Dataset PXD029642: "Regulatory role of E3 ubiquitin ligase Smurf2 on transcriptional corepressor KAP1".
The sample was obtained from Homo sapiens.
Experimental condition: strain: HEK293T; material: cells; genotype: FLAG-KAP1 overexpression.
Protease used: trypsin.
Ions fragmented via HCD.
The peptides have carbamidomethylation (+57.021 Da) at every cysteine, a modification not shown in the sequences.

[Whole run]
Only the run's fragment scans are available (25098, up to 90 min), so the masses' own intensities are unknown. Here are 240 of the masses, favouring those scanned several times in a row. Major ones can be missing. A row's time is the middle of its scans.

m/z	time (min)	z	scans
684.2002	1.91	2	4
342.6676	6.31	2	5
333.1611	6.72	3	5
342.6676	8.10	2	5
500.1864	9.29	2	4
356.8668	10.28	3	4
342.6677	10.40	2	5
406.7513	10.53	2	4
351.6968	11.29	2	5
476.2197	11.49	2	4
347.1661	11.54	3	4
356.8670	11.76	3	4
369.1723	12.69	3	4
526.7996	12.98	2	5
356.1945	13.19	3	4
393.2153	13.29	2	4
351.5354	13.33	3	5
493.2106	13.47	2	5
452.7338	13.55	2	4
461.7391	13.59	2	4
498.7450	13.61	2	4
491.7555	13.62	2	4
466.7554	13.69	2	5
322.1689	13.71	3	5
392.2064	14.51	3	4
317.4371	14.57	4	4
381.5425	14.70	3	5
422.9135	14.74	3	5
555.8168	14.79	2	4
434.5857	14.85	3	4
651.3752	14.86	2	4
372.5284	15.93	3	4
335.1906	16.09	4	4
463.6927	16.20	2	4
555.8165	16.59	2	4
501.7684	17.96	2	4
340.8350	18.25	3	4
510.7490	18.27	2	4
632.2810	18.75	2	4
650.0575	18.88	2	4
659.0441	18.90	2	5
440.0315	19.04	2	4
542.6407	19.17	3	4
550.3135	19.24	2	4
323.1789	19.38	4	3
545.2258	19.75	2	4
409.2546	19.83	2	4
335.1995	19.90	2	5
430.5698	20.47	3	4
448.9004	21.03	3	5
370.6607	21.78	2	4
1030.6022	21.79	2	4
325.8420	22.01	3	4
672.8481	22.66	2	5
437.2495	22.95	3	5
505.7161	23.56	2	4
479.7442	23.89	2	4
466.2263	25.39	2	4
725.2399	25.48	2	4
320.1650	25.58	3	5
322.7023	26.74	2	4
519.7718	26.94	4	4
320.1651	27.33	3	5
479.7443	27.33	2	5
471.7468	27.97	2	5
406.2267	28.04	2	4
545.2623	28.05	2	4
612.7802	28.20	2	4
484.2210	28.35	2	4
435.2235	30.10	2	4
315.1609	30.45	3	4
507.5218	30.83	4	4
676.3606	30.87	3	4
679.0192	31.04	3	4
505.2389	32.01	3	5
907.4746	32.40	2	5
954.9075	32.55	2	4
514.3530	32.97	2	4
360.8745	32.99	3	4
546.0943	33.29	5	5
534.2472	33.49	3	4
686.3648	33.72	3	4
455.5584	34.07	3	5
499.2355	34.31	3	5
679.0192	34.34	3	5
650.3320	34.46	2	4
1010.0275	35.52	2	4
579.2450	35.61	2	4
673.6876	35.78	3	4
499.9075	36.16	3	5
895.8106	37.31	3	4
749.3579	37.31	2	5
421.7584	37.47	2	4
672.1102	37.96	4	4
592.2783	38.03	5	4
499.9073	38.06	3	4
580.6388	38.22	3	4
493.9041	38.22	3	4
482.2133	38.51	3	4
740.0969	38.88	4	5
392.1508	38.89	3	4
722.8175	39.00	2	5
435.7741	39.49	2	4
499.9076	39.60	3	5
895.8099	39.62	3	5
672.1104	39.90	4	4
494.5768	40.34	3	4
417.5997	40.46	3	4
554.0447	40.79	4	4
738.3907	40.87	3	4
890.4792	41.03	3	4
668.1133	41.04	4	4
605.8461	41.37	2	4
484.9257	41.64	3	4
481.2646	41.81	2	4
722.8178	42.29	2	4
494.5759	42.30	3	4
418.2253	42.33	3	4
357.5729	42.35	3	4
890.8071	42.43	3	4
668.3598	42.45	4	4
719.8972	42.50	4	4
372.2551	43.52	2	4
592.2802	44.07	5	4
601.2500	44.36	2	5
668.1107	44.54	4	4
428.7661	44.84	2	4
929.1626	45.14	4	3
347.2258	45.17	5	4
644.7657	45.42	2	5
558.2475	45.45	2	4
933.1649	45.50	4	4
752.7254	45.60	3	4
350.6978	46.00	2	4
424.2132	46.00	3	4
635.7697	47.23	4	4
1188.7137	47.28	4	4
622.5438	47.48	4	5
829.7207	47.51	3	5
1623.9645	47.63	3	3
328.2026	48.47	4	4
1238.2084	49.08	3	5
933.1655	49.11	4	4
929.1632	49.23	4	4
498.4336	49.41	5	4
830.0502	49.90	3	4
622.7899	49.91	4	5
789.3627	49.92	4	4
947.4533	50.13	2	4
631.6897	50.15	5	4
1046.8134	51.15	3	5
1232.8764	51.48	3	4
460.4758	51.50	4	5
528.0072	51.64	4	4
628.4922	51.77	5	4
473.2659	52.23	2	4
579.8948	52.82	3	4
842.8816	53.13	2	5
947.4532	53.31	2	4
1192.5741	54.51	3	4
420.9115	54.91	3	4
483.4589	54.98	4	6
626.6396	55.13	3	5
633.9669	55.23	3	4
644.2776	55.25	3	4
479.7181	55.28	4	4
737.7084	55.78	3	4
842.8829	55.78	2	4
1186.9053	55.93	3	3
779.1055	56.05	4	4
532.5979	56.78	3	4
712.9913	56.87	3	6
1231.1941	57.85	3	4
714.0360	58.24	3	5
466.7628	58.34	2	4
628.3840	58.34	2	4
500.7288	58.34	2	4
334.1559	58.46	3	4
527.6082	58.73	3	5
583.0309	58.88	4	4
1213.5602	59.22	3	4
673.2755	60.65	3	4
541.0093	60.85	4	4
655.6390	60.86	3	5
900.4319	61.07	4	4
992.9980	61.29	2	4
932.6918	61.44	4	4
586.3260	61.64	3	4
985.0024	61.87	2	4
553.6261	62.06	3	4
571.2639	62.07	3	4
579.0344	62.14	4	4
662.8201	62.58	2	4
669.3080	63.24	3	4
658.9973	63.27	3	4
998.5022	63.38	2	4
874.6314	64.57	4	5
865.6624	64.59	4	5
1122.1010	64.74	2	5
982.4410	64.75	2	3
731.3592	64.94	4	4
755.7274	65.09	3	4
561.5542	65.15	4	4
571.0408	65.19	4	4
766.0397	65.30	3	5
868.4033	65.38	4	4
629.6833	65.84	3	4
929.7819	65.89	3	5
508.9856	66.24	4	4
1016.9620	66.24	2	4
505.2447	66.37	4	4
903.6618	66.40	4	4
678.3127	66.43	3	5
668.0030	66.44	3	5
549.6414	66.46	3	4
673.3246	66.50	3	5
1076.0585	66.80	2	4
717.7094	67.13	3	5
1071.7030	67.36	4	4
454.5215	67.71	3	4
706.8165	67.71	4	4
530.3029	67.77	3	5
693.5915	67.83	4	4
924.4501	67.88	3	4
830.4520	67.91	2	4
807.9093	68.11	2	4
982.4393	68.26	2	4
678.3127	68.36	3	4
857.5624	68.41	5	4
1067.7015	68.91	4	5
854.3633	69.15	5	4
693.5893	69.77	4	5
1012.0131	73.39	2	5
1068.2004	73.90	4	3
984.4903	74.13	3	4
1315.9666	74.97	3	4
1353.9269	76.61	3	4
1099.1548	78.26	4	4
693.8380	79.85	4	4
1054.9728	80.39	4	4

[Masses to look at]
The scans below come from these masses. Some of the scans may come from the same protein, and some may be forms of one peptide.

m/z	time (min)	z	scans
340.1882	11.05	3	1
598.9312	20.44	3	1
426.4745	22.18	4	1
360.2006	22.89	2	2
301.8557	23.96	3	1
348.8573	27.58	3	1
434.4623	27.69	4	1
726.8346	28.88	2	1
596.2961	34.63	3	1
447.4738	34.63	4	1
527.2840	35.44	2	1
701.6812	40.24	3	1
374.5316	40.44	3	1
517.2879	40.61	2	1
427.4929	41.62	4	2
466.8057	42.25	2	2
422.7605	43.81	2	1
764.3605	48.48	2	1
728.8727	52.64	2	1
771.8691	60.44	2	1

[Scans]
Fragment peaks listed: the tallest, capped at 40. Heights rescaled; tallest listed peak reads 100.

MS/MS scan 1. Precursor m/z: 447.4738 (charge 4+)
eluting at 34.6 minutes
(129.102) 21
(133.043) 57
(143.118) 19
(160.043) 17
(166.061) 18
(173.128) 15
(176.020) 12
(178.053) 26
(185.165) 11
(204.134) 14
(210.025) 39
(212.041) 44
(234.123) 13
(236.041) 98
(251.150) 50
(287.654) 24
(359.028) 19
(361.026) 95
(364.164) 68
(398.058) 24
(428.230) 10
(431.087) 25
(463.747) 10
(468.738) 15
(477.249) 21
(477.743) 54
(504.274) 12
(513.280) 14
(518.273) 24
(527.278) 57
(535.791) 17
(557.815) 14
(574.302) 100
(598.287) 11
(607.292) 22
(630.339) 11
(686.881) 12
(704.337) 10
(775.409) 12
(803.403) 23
Possible sequences:
  IHTGERPYVCPLCGK | near certain
Peak identities: 129.10 = y1-H2O | 133.04 = imm C(cam) | 204.13 = y2 | 251.15 = b2 | 287.65 = y5 2+ | 364.16 = y3 | 468.74 = b8-H2O 2+ | 477.25 = y4 | 477.74 = b8 2+ | 518.27 = b9-H2O 2+ | 527.28 = b9 2+ | 574.30 = y5 | 598.29 = b10-H2O 2+ | 607.29 = b10 2+

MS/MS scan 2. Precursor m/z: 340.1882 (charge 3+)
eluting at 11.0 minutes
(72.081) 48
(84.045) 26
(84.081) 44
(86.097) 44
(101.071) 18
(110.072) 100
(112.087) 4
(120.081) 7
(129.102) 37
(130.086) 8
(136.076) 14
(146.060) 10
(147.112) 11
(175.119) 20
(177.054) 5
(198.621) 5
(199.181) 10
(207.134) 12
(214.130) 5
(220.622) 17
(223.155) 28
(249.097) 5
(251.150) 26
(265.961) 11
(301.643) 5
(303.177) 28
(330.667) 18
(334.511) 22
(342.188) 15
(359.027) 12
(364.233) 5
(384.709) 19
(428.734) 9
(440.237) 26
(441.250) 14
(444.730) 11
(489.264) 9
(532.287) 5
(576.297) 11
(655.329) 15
Possible sequences:
  HILSQHQR | near certain
Peak identities: 84.05 = imm Q-NH3 | 86.10 = imm L/I | 101.07 = imm Q | 110.07 = imm H | 112.09 = imm R-NH3 | 175.12 = y1 | 220.62 = y3 2+ | 223.16 = a2 | 251.15 = b2 | 303.18 = y2 | 334.51 = precursor-NH3 3+ | 364.23 = b3 | 384.71 = y6 2+ | 440.24 = y3 | 441.25 = y7 2+ | 655.33 = y5

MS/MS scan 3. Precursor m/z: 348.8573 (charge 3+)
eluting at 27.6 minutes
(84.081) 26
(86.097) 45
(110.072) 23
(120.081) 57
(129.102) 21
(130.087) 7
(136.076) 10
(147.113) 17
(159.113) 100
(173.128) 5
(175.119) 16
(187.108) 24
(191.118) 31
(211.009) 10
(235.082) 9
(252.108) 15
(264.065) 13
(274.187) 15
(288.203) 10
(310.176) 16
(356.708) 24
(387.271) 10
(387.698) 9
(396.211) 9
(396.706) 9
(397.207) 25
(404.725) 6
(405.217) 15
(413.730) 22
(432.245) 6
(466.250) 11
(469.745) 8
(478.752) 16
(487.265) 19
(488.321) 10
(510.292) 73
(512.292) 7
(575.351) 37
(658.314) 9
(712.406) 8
Possible sequences:
  AFNHSTVLR | near certain
Peak identities: 86.10 = imm L/I | 110.07 = imm H | 120.08 = imm F | 175.12 = y1 | 191.12 = a2 | 252.11 = internal NH | 288.20 = y2 | 356.71 = y6 2+ | 387.27 = y3 | 404.73 = y7-H2O 2+ | 405.22 = y7-NH3 2+ | 413.73 = y7 2+ | 478.75 = y8-NH3 2+ | 487.27 = y8 2+ | 488.32 = y4 | 575.35 = y5 | 712.41 = y6

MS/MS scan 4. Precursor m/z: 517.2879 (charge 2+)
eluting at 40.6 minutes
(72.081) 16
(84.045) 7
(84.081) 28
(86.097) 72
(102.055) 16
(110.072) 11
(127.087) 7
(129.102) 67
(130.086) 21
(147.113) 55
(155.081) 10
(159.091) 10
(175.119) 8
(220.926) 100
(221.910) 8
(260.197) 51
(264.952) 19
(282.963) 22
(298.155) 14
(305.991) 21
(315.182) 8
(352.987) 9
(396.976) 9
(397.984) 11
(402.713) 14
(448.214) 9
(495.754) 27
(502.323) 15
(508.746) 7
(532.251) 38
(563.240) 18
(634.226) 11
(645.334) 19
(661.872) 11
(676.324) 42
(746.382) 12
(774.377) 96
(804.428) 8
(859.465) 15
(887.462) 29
Possible sequences:
  RYPDLELK | near certain
Peak identities: 84.05 = imm E-H2O | 84.08 = imm K-NH3 | 86.10 = imm L/I | 102.06 = imm E | 129.10 = y1-H2O | 130.09 = y1-NH3 | 147.11 = y1 | 260.20 = y2 | 502.32 = y4 | 532.25 = b4 | 645.33 = b5 | 746.38 = a6 | 774.38 = b6 | 859.47 = a7 | 887.46 = b7

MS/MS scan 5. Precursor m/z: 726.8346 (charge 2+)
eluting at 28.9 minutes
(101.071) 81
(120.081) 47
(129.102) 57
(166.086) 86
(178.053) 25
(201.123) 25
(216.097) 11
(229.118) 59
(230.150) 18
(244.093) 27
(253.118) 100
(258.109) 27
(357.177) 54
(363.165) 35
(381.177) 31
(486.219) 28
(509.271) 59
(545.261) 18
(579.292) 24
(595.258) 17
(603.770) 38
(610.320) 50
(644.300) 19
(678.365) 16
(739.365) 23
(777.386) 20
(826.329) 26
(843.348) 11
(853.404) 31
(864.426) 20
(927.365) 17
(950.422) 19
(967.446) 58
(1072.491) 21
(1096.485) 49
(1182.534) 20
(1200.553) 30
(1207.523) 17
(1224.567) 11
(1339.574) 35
Possible sequences:
  IDQENNETKQSF | near certain
Peak identities: 101.07 = imm Q | 120.08 = imm F | 166.09 = y1 | 201.12 = a2 | 216.10 = internal QS | 229.12 = b2 | 230.15 = internal TK | 244.09 = internal DQ | 253.12 = y2 | 258.11 = internal QE | 357.18 = b3 | 363.17 = y3-H2O | 381.18 = y3 | 486.22 = b4 | 509.27 = y4 | 603.77 = y10-H2O 2+ | 610.32 = y5 | 644.30 = b11 2+ | 739.37 = y6 | 826.33 = b7-NH3 | 843.35 = b7 | 853.40 = y7 | 927.37 = b8-NH3 | 950.42 = y8-NH3 | 967.45 = y8 | 1072.49 = b9 | 1096.49 = y9 | 1182.53 = b10-H2O | 1200.55 = b10 | 1207.52 = y10-NH3 | 1339.57 = y11

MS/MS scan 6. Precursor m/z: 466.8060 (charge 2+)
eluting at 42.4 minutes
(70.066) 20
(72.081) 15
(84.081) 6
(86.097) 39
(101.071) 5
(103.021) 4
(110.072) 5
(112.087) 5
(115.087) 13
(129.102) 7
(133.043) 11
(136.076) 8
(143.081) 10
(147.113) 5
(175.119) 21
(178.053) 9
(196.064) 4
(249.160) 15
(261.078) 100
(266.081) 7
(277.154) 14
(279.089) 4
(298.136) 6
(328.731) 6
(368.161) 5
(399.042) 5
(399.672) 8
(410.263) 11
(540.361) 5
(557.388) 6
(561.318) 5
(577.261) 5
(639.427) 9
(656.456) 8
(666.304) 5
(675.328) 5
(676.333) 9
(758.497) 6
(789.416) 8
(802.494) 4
Possible sequences:
  IYVLLRR | near certain
Peak identities: 72.08 = imm V | 86.10 = imm L/I | 112.09 = imm R-NH3 | 136.08 = imm Y | 175.12 = y1 | 249.16 = a2 | 277.15 = b2 | 328.73 = y5 2+ | 410.26 = y6 2+ | 540.36 = y4-NH3 | 557.39 = y4 | 639.43 = y5-NH3 | 656.46 = y5 | 758.50 = b6 | 802.49 = y6-NH3

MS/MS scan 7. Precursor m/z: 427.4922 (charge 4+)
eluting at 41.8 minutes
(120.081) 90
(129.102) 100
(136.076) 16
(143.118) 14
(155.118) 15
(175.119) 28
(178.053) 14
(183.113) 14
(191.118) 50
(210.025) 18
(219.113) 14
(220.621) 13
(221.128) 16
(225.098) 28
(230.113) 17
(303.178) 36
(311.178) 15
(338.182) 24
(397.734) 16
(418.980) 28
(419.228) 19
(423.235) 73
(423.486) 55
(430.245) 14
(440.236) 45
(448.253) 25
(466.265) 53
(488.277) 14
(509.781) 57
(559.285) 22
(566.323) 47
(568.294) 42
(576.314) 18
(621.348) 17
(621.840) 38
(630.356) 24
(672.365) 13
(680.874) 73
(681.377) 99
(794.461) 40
Possible sequences:
  KAFTQLSHLIQHQR | near certain
Peak identities: 120.08 = imm F | 175.12 = y1 | 183.11 = b2-NH3 | 191.12 = internal AF-CO | 219.11 = internal AF | 220.62 = y3 2+ | 225.10 = internal SH | 230.11 = internal TQ | 303.18 = y2 | 311.18 = y7 3+ | 338.18 = internal LSH | 397.73 = y6 2+ | 423.24 = precursor-NH3 4+ | 423.49 = precursor-NH3 4+ isotope | 430.25 = b4-H2O | 440.24 = y3 | 448.25 = b4 | 466.27 = y7 2+ | 509.78 = y8 2+ | 559.29 = b5-NH3 | 566.32 = y9 2+ | 568.29 = y4 | 576.31 = b5 | 621.35 = y10-H2O 2+ | 621.84 = y10-NH3 2+ | 630.36 = y10 2+ | 672.37 = b6-NH3 | 680.87 = y11 2+ | 681.38 = y5 | 794.46 = y6

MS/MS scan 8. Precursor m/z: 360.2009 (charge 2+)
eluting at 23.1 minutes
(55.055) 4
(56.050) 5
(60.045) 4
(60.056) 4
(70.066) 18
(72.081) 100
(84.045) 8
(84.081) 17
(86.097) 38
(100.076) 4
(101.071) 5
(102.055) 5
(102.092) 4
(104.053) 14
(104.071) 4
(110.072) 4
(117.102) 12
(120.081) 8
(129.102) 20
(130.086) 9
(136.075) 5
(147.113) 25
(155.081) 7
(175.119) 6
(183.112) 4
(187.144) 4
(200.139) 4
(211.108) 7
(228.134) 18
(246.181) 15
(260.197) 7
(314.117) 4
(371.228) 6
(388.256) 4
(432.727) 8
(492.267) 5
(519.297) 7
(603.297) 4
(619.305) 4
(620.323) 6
Possible sequences:
  VSGTDLK | very likely
Peak identities: 60.05 = imm S | 72.08 = imm V | 84.08 = imm K-NH3 | 86.10 = imm L/I | 129.10 = y1-H2O | 130.09 = y1-NH3 | 147.11 = y1 | 260.20 = y2 | 603.30 = y6-NH3 | 620.32 = y6

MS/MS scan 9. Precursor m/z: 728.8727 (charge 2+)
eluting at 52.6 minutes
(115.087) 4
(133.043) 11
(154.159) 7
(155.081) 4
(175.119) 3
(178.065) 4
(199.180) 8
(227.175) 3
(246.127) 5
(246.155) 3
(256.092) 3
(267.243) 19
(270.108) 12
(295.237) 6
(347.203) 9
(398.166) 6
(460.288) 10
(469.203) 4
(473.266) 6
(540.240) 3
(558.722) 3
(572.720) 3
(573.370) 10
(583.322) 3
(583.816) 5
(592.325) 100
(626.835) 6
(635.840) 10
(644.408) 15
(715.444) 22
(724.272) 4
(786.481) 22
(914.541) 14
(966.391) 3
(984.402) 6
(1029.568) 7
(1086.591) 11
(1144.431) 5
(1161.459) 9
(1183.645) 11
Possible sequences:
  EGSPGDQAAALLTAR | near certain
Peak identities: 155.08 = internal PG | 175.12 = y1 | 199.18 = internal LL-CO | 227.18 = internal LL | 246.16 = y2 | 256.09 = b3-H2O | 270.11 = internal PGD | 347.20 = y3 | 398.17 = internal PGDQ | 460.29 = y4 | 469.20 = internal PGDQA | 540.24 = internal PGDQAA | 573.37 = y5 | 583.32 = y12-H2O 2+ | 583.82 = y12-NH3 2+ | 592.33 = y12 2+ | 626.84 = y13-H2O 2+ | 635.84 = y13 2+ | 644.41 = y6 | 715.44 = y7 | 786.48 = y8 | 914.54 = y9 | 1029.57 = y10 | 1086.59 = y11 | 1183.65 = y12

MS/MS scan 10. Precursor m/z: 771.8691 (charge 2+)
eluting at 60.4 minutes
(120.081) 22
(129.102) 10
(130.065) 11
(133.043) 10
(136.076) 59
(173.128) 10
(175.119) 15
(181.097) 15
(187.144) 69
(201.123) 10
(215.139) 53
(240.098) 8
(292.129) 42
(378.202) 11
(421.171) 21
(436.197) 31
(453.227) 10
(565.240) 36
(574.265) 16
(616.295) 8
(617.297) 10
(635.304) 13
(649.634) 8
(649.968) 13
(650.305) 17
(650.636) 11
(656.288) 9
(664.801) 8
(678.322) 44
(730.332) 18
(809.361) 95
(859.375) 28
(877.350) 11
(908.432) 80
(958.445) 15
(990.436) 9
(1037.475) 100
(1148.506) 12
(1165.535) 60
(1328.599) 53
Possible sequences:
  TLYQEVMLETCR | near certain
Peak identities: 133.04 = imm C(cam) | 136.08 = imm Y | 175.12 = y1 | 187.14 = a2 | 215.14 = b2 | 292.13 = internal YQ | 378.20 = b3 | 421.17 = internal YQE | 436.20 = y3 | 565.24 = y4 | 574.27 = y9-H2O 2+ | 617.30 = b5-H2O | 635.30 = b5 | 656.29 = y10-NH3 2+ | 664.80 = y10 2+ | 678.32 = y5 | 809.36 = y6 | 908.43 = y7 | 1037.48 = y8 | 1148.51 = y9-NH3 | 1165.54 = y9 | 1328.60 = y10

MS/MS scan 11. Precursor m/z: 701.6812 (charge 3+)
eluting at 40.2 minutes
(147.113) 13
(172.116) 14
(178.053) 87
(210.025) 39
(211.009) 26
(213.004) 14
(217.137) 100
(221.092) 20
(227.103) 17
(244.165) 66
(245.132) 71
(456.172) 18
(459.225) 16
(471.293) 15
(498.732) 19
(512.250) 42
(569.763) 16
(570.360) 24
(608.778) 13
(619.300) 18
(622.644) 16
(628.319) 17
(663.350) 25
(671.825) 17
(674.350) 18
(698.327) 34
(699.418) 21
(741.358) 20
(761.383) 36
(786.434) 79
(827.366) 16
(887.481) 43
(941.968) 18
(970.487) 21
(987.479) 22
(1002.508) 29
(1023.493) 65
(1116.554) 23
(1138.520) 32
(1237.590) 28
Possible sequences:
  YGPEKVSPENDTSEVNLPK | near certain
Peak identities: 147.11 = y1 | 221.09 = b2 | 244.17 = y2 | 456.17 = internal PEND | 471.29 = y4 | 570.36 = y5 | 608.78 = b11 2+ | 628.32 = y17 3+ | 671.83 = y12 2+ | 674.35 = b6 | 761.38 = b7 | 786.43 = y7 | 887.48 = y8 | 941.97 = y17 2+ | 970.49 = y18 2+ | 987.48 = b9 | 1002.51 = y9 | 1116.55 = y10

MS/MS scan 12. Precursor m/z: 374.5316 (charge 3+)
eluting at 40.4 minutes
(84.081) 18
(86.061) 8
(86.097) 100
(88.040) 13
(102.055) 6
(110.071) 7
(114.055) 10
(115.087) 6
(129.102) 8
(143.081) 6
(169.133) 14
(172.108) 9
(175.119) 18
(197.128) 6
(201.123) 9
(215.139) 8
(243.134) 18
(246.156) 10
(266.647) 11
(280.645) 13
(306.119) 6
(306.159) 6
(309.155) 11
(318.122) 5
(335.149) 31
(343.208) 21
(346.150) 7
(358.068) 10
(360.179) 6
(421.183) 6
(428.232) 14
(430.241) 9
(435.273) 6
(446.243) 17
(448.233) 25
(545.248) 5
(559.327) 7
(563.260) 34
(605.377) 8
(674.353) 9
Possible sequences:
  KMVSLDICR | near certain
Peak identities: 84.08 = imm K-NH3 | 86.10 = imm L/I | 88.04 = imm D | 175.12 = y1 | 201.12 = internal SL | 318.12 = y2-NH3 | 335.15 = y2 | 428.23 = b4-H2O | 446.24 = b4 | 448.23 = y3 | 545.25 = y4-H2O | 559.33 = b5 | 563.26 = y4 | 674.35 = b6

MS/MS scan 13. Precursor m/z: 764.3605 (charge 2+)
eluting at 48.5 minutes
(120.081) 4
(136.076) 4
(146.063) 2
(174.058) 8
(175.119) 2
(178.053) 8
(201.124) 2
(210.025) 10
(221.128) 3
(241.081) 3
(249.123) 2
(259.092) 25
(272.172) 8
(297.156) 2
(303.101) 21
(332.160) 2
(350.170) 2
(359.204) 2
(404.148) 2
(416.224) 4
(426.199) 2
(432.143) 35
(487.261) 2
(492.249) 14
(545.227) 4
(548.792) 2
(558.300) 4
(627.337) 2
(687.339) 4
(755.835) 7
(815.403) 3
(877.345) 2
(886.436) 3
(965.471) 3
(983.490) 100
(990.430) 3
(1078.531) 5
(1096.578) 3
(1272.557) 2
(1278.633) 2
Possible sequences:
  [Acetyl]-MEEIPAQEAAGSPR | near certain
Peak identities: 146.06 = a1 | 174.06 = b1 | 175.12 = y1 | 241.08 = internal EE-H2O | 259.09 = internal EE | 272.17 = y2 | 297.16 = internal PAQ | 303.10 = b2 | 359.20 = y3 | 404.15 = a3 | 416.22 = y4 | 426.20 = internal PAQE | 432.14 = b3 | 487.26 = y5 | 492.25 = y10 2+ | 545.23 = b4 | 548.79 = y11 2+ | 558.30 = y6 | 687.34 = y7 | 815.40 = y8 | 886.44 = y9 | 965.47 = y10-H2O | 983.49 = y10 | 1096.58 = y11

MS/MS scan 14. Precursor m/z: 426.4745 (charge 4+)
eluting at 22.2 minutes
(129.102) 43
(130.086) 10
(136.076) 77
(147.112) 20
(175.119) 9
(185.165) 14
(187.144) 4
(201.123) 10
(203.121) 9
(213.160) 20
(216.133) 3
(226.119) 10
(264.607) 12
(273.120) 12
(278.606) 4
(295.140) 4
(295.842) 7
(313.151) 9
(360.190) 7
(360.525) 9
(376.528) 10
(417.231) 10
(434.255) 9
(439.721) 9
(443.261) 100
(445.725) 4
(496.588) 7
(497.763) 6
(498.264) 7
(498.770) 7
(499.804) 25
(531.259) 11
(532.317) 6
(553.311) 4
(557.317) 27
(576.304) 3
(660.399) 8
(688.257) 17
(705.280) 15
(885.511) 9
Possible sequences:
  PSQNYDLPQKKQEK | near certain
Peak identities: 129.10 = y1-H2O | 130.09 = y1-NH3 | 136.08 = imm Y | 147.11 = y1 | 226.12 = internal PQ | 295.14 = b3-H2O | 295.84 = y7 3+ | 313.15 = b3 | 434.26 = y7-H2O 2+ | 443.26 = y7 2+ | 499.80 = y8 2+ | 532.32 = y4 | 557.32 = y9 2+ | 660.40 = y5 | 688.26 = b6-NH3 | 705.28 = b6 | 885.51 = y7

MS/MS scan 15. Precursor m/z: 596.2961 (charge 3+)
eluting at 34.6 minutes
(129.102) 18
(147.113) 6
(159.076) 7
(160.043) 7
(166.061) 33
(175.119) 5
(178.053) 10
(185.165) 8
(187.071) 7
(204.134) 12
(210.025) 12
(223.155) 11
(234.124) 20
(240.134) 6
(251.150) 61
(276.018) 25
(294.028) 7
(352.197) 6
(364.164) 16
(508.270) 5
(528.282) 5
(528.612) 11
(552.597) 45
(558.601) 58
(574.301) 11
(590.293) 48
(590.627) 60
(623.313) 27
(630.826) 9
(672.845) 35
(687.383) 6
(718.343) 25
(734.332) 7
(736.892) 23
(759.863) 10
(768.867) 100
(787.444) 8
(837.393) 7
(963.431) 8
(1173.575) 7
The same neutral mass as scan 1, at another charge and at about the same time. The peaks in common include scan 1's b2, y2, y3 and y5.
Possible sequences:
  IHTGERPYVCPLCGK | near certain
Peak identities: 129.10 = y1-H2O | 147.11 = y1 | 159.08 = internal TG | 187.07 = internal GE | 204.13 = y2 | 223.16 = a2 | 251.15 = b2 | 352.20 = b3 | 364.16 = y3 | 558.60 = y14 3+ | 574.30 = y5 | 590.29 = precursor-H2O 3+ | 590.63 = precursor-H2O 3+ isotope | 718.34 = y12 2+ | 734.33 = y6 | 759.86 = y13-H2O 2+ | 768.87 = y13 2+ | 837.39 = y14 2+

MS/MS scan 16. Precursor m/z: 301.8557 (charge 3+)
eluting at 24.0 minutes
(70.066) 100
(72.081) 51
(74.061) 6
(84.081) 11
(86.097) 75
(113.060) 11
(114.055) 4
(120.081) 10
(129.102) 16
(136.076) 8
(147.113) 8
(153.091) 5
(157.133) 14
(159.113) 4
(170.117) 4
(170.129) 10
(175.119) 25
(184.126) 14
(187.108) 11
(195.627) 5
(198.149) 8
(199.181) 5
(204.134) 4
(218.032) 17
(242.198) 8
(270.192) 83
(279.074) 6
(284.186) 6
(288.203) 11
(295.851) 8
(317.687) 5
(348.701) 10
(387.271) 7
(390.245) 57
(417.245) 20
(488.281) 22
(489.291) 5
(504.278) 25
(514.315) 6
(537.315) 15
Possible sequences:
  RLPFSKR | very likely
Peak identities: 70.07 = imm P | 84.08 = imm K-NH3 | 86.10 = imm L/I | 120.08 = imm F | 175.12 = y1 | 184.13 = b3 2+ | 195.63 = y3 2+ | 242.20 = a2 | 270.19 = b2 | 295.85 = precursor-H2O 3+ | 317.69 = y5 2+ | 390.25 = y3 | 514.32 = b4 | 537.32 = y4

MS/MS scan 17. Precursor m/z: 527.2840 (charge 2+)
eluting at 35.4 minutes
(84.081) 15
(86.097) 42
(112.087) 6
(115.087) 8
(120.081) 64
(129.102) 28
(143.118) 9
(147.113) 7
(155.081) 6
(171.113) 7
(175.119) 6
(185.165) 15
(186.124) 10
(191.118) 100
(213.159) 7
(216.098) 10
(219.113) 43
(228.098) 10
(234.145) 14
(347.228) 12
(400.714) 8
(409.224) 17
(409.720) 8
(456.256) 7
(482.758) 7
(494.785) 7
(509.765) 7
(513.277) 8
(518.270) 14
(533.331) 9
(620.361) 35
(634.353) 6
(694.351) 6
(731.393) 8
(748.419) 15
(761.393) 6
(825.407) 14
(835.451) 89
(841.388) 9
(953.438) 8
Possible sequences:
  AFSQSSVLSK | near certain
Peak identities: 84.08 = imm K-NH3 | 86.10 = imm L/I | 120.08 = imm F | 129.10 = y1-H2O | 147.11 = y1 | 185.17 = internal VL-CO | 191.12 = a2 | 213.16 = internal VL | 216.10 = internal SQ | 219.11 = b2 | 234.15 = y2 | 347.23 = y3 | 409.22 = y8-H2O 2+ | 409.72 = y8-NH3 2+ | 482.76 = y9-H2O 2+ | 533.33 = y5 | 620.36 = y6 | 731.39 = y7-NH3 | 748.42 = y7 | 835.45 = y8

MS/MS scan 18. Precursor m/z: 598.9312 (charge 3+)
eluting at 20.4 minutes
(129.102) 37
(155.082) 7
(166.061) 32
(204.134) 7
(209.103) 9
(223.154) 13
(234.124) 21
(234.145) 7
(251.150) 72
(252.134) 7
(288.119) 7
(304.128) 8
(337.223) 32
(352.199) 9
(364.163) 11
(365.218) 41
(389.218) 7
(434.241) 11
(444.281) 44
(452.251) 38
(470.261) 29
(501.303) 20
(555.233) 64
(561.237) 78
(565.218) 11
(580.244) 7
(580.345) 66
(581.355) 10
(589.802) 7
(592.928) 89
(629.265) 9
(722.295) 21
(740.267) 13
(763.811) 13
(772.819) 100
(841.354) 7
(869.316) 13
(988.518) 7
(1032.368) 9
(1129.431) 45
Possible sequences:
  IHTGEKPYECSECGK | very likely
Peak identities: 129.10 = y1-H2O | 204.13 = y2 | 223.15 = a2 | 251.15 = b2 | 288.12 = internal TGE | 352.20 = b3 | 364.16 = y3 | 389.22 = internal KPY | 561.24 = y14 3+ | 565.22 = y9 2+ | 580.24 = y5 | 592.93 = precursor-H2O 3+ | 629.27 = y10 2+ | 722.30 = y12 2+ | 740.27 = y6 | 763.81 = y13-H2O 2+ | 772.82 = y13 2+ | 841.35 = y14 2+ | 869.32 = y7 | 1032.37 = y8 | 1129.43 = y9

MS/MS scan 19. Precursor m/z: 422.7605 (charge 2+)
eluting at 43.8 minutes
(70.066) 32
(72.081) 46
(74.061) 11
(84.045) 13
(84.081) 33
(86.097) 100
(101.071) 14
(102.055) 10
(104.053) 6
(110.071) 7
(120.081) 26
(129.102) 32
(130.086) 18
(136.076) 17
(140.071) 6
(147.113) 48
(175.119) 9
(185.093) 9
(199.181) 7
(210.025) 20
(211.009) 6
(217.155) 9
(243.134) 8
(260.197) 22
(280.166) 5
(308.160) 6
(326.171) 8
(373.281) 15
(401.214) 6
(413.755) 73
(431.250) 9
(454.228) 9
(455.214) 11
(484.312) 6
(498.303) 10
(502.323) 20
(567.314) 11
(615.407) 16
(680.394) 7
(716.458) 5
Possible sequences:
  QTLEILK | toss-up
  QTIELLK | toss-up
The I/L forms fit the peaks equally well.
Peak identities (top candidate): 74.06 = imm T | 84.05 = imm E-H2O | 84.08 = imm K-NH3 | 86.10 = imm L/I | 101.07 = a1 | 102.06 = imm E | 129.10 = y1-H2O | 130.09 = y1-NH3 | 147.11 = y1 | 243.13 = internal LE | 260.20 = y2 | 326.17 = b3-NH3 | 373.28 = y3 | 413.76 = precursor-H2O 2+ | 454.23 = b4-H2O | 455.21 = b4-NH3 | 484.31 = y4-H2O | 502.32 = y4 | 567.31 = b5-H2O | 615.41 = y5 | 680.39 = b6-H2O | 716.46 = y6

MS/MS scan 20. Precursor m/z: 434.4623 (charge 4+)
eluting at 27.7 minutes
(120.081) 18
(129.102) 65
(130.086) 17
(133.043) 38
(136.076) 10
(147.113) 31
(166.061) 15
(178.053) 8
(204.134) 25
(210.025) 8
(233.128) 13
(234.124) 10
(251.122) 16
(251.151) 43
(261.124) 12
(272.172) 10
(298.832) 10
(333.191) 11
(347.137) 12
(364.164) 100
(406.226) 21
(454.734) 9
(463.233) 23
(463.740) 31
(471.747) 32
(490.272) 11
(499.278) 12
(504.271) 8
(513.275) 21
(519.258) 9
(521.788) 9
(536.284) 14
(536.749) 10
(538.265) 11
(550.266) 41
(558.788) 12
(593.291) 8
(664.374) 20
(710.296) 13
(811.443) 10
Possible sequences:
  IHTGEKPYVCSVCGK | near certain
Peak identities: 129.10 = y1-H2O | 130.09 = y1-NH3 | 133.04 = imm C(cam) | 136.08 = imm Y | 147.11 = y1 | 204.13 = y2 | 233.13 = internal PY-CO | 251.15 = b2 | 261.12 = internal PY | 347.14 = y3-NH3 | 364.16 = y3 | 454.73 = b8-H2O 2+ | 463.23 = y4 | 463.74 = b8 2+ | 504.27 = b9-H2O 2+ | 513.28 = b9 2+ | 538.27 = b5 | 550.27 = y5 | 593.29 = b10 2+ | 710.30 = y6

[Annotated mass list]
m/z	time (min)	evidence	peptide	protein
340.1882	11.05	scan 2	HILSQHQR	ZNF814 (or a close relative)
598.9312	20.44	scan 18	IHTGEKPYECSECGK	ZFP1 (or a close relative)
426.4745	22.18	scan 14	PSQNYDLPQKKQEK	ZNF227
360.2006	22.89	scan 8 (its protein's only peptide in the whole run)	VSGTDLK	TTN (rests on one peptide)
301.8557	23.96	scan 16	RLPFSKR	DDX41
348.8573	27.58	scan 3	AFNHSTVLR	ZNF250
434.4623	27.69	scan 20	IHTGEKPYVCSVCGK	ZNF250
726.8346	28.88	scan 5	IDQENNETKQSF	ZNF250
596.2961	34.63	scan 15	IHTGERPYVCPLCGK	ZNF250
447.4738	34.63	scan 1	IHTGERPYVCPLCGK	ZNF250
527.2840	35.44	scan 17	AFSQSSVLSK	ZNF250
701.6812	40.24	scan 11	YGPEKVSPENDTSEVNLPK	ZNF780A
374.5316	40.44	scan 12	KMVSLDICR	DDX41
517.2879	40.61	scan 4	RYPDLELK	ZNF780A
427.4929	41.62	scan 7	KAFTQLSHLIQHQR	ZNF250
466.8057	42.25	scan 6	IYVLLRR	ERH
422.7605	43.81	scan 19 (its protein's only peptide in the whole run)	QTLEILK (I or L uncertain)	VBP1 (or a close relative) (rests on one peptide)
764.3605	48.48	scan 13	[Acetyl]-MEEIPAQEAAGSPR	ZNF655 (or a close relative)
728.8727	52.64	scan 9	EGSPGDQAAALLTAR	ZNF655
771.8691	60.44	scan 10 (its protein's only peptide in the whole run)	TLYQEVMLETCR	ZNF599 (rests on one peptide)

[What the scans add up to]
- Scans 1, 3, 5, 7, 15, 17 and 20: 6 peptides of Zinc finger protein 250 (ZNF250, P15622). These scans cover residues 154-165, 220-244 and 290-327 of its 560 residues.
- Scans 4 and 11: 2 peptides of Zinc finger protein 780A (ZNF780A, O75290). These scans cover residues 75-101 of its 641 residues.
- Scans 9 and 13: 2 peptides of Isoform 2 of Zinc finger protein 655 (ZNF655, Q8N720-2). These scans cover residues 1-14 and 58-72 of its 181 residues. 1 of the peptides could also come from a close relative.
- Scans 12 and 16: 2 peptides of Probable ATP-dependent RNA helicase DDX41 (DDX41, Q9UJV9). These scans cover residues 249-255 and 331-339 of its 622 residues.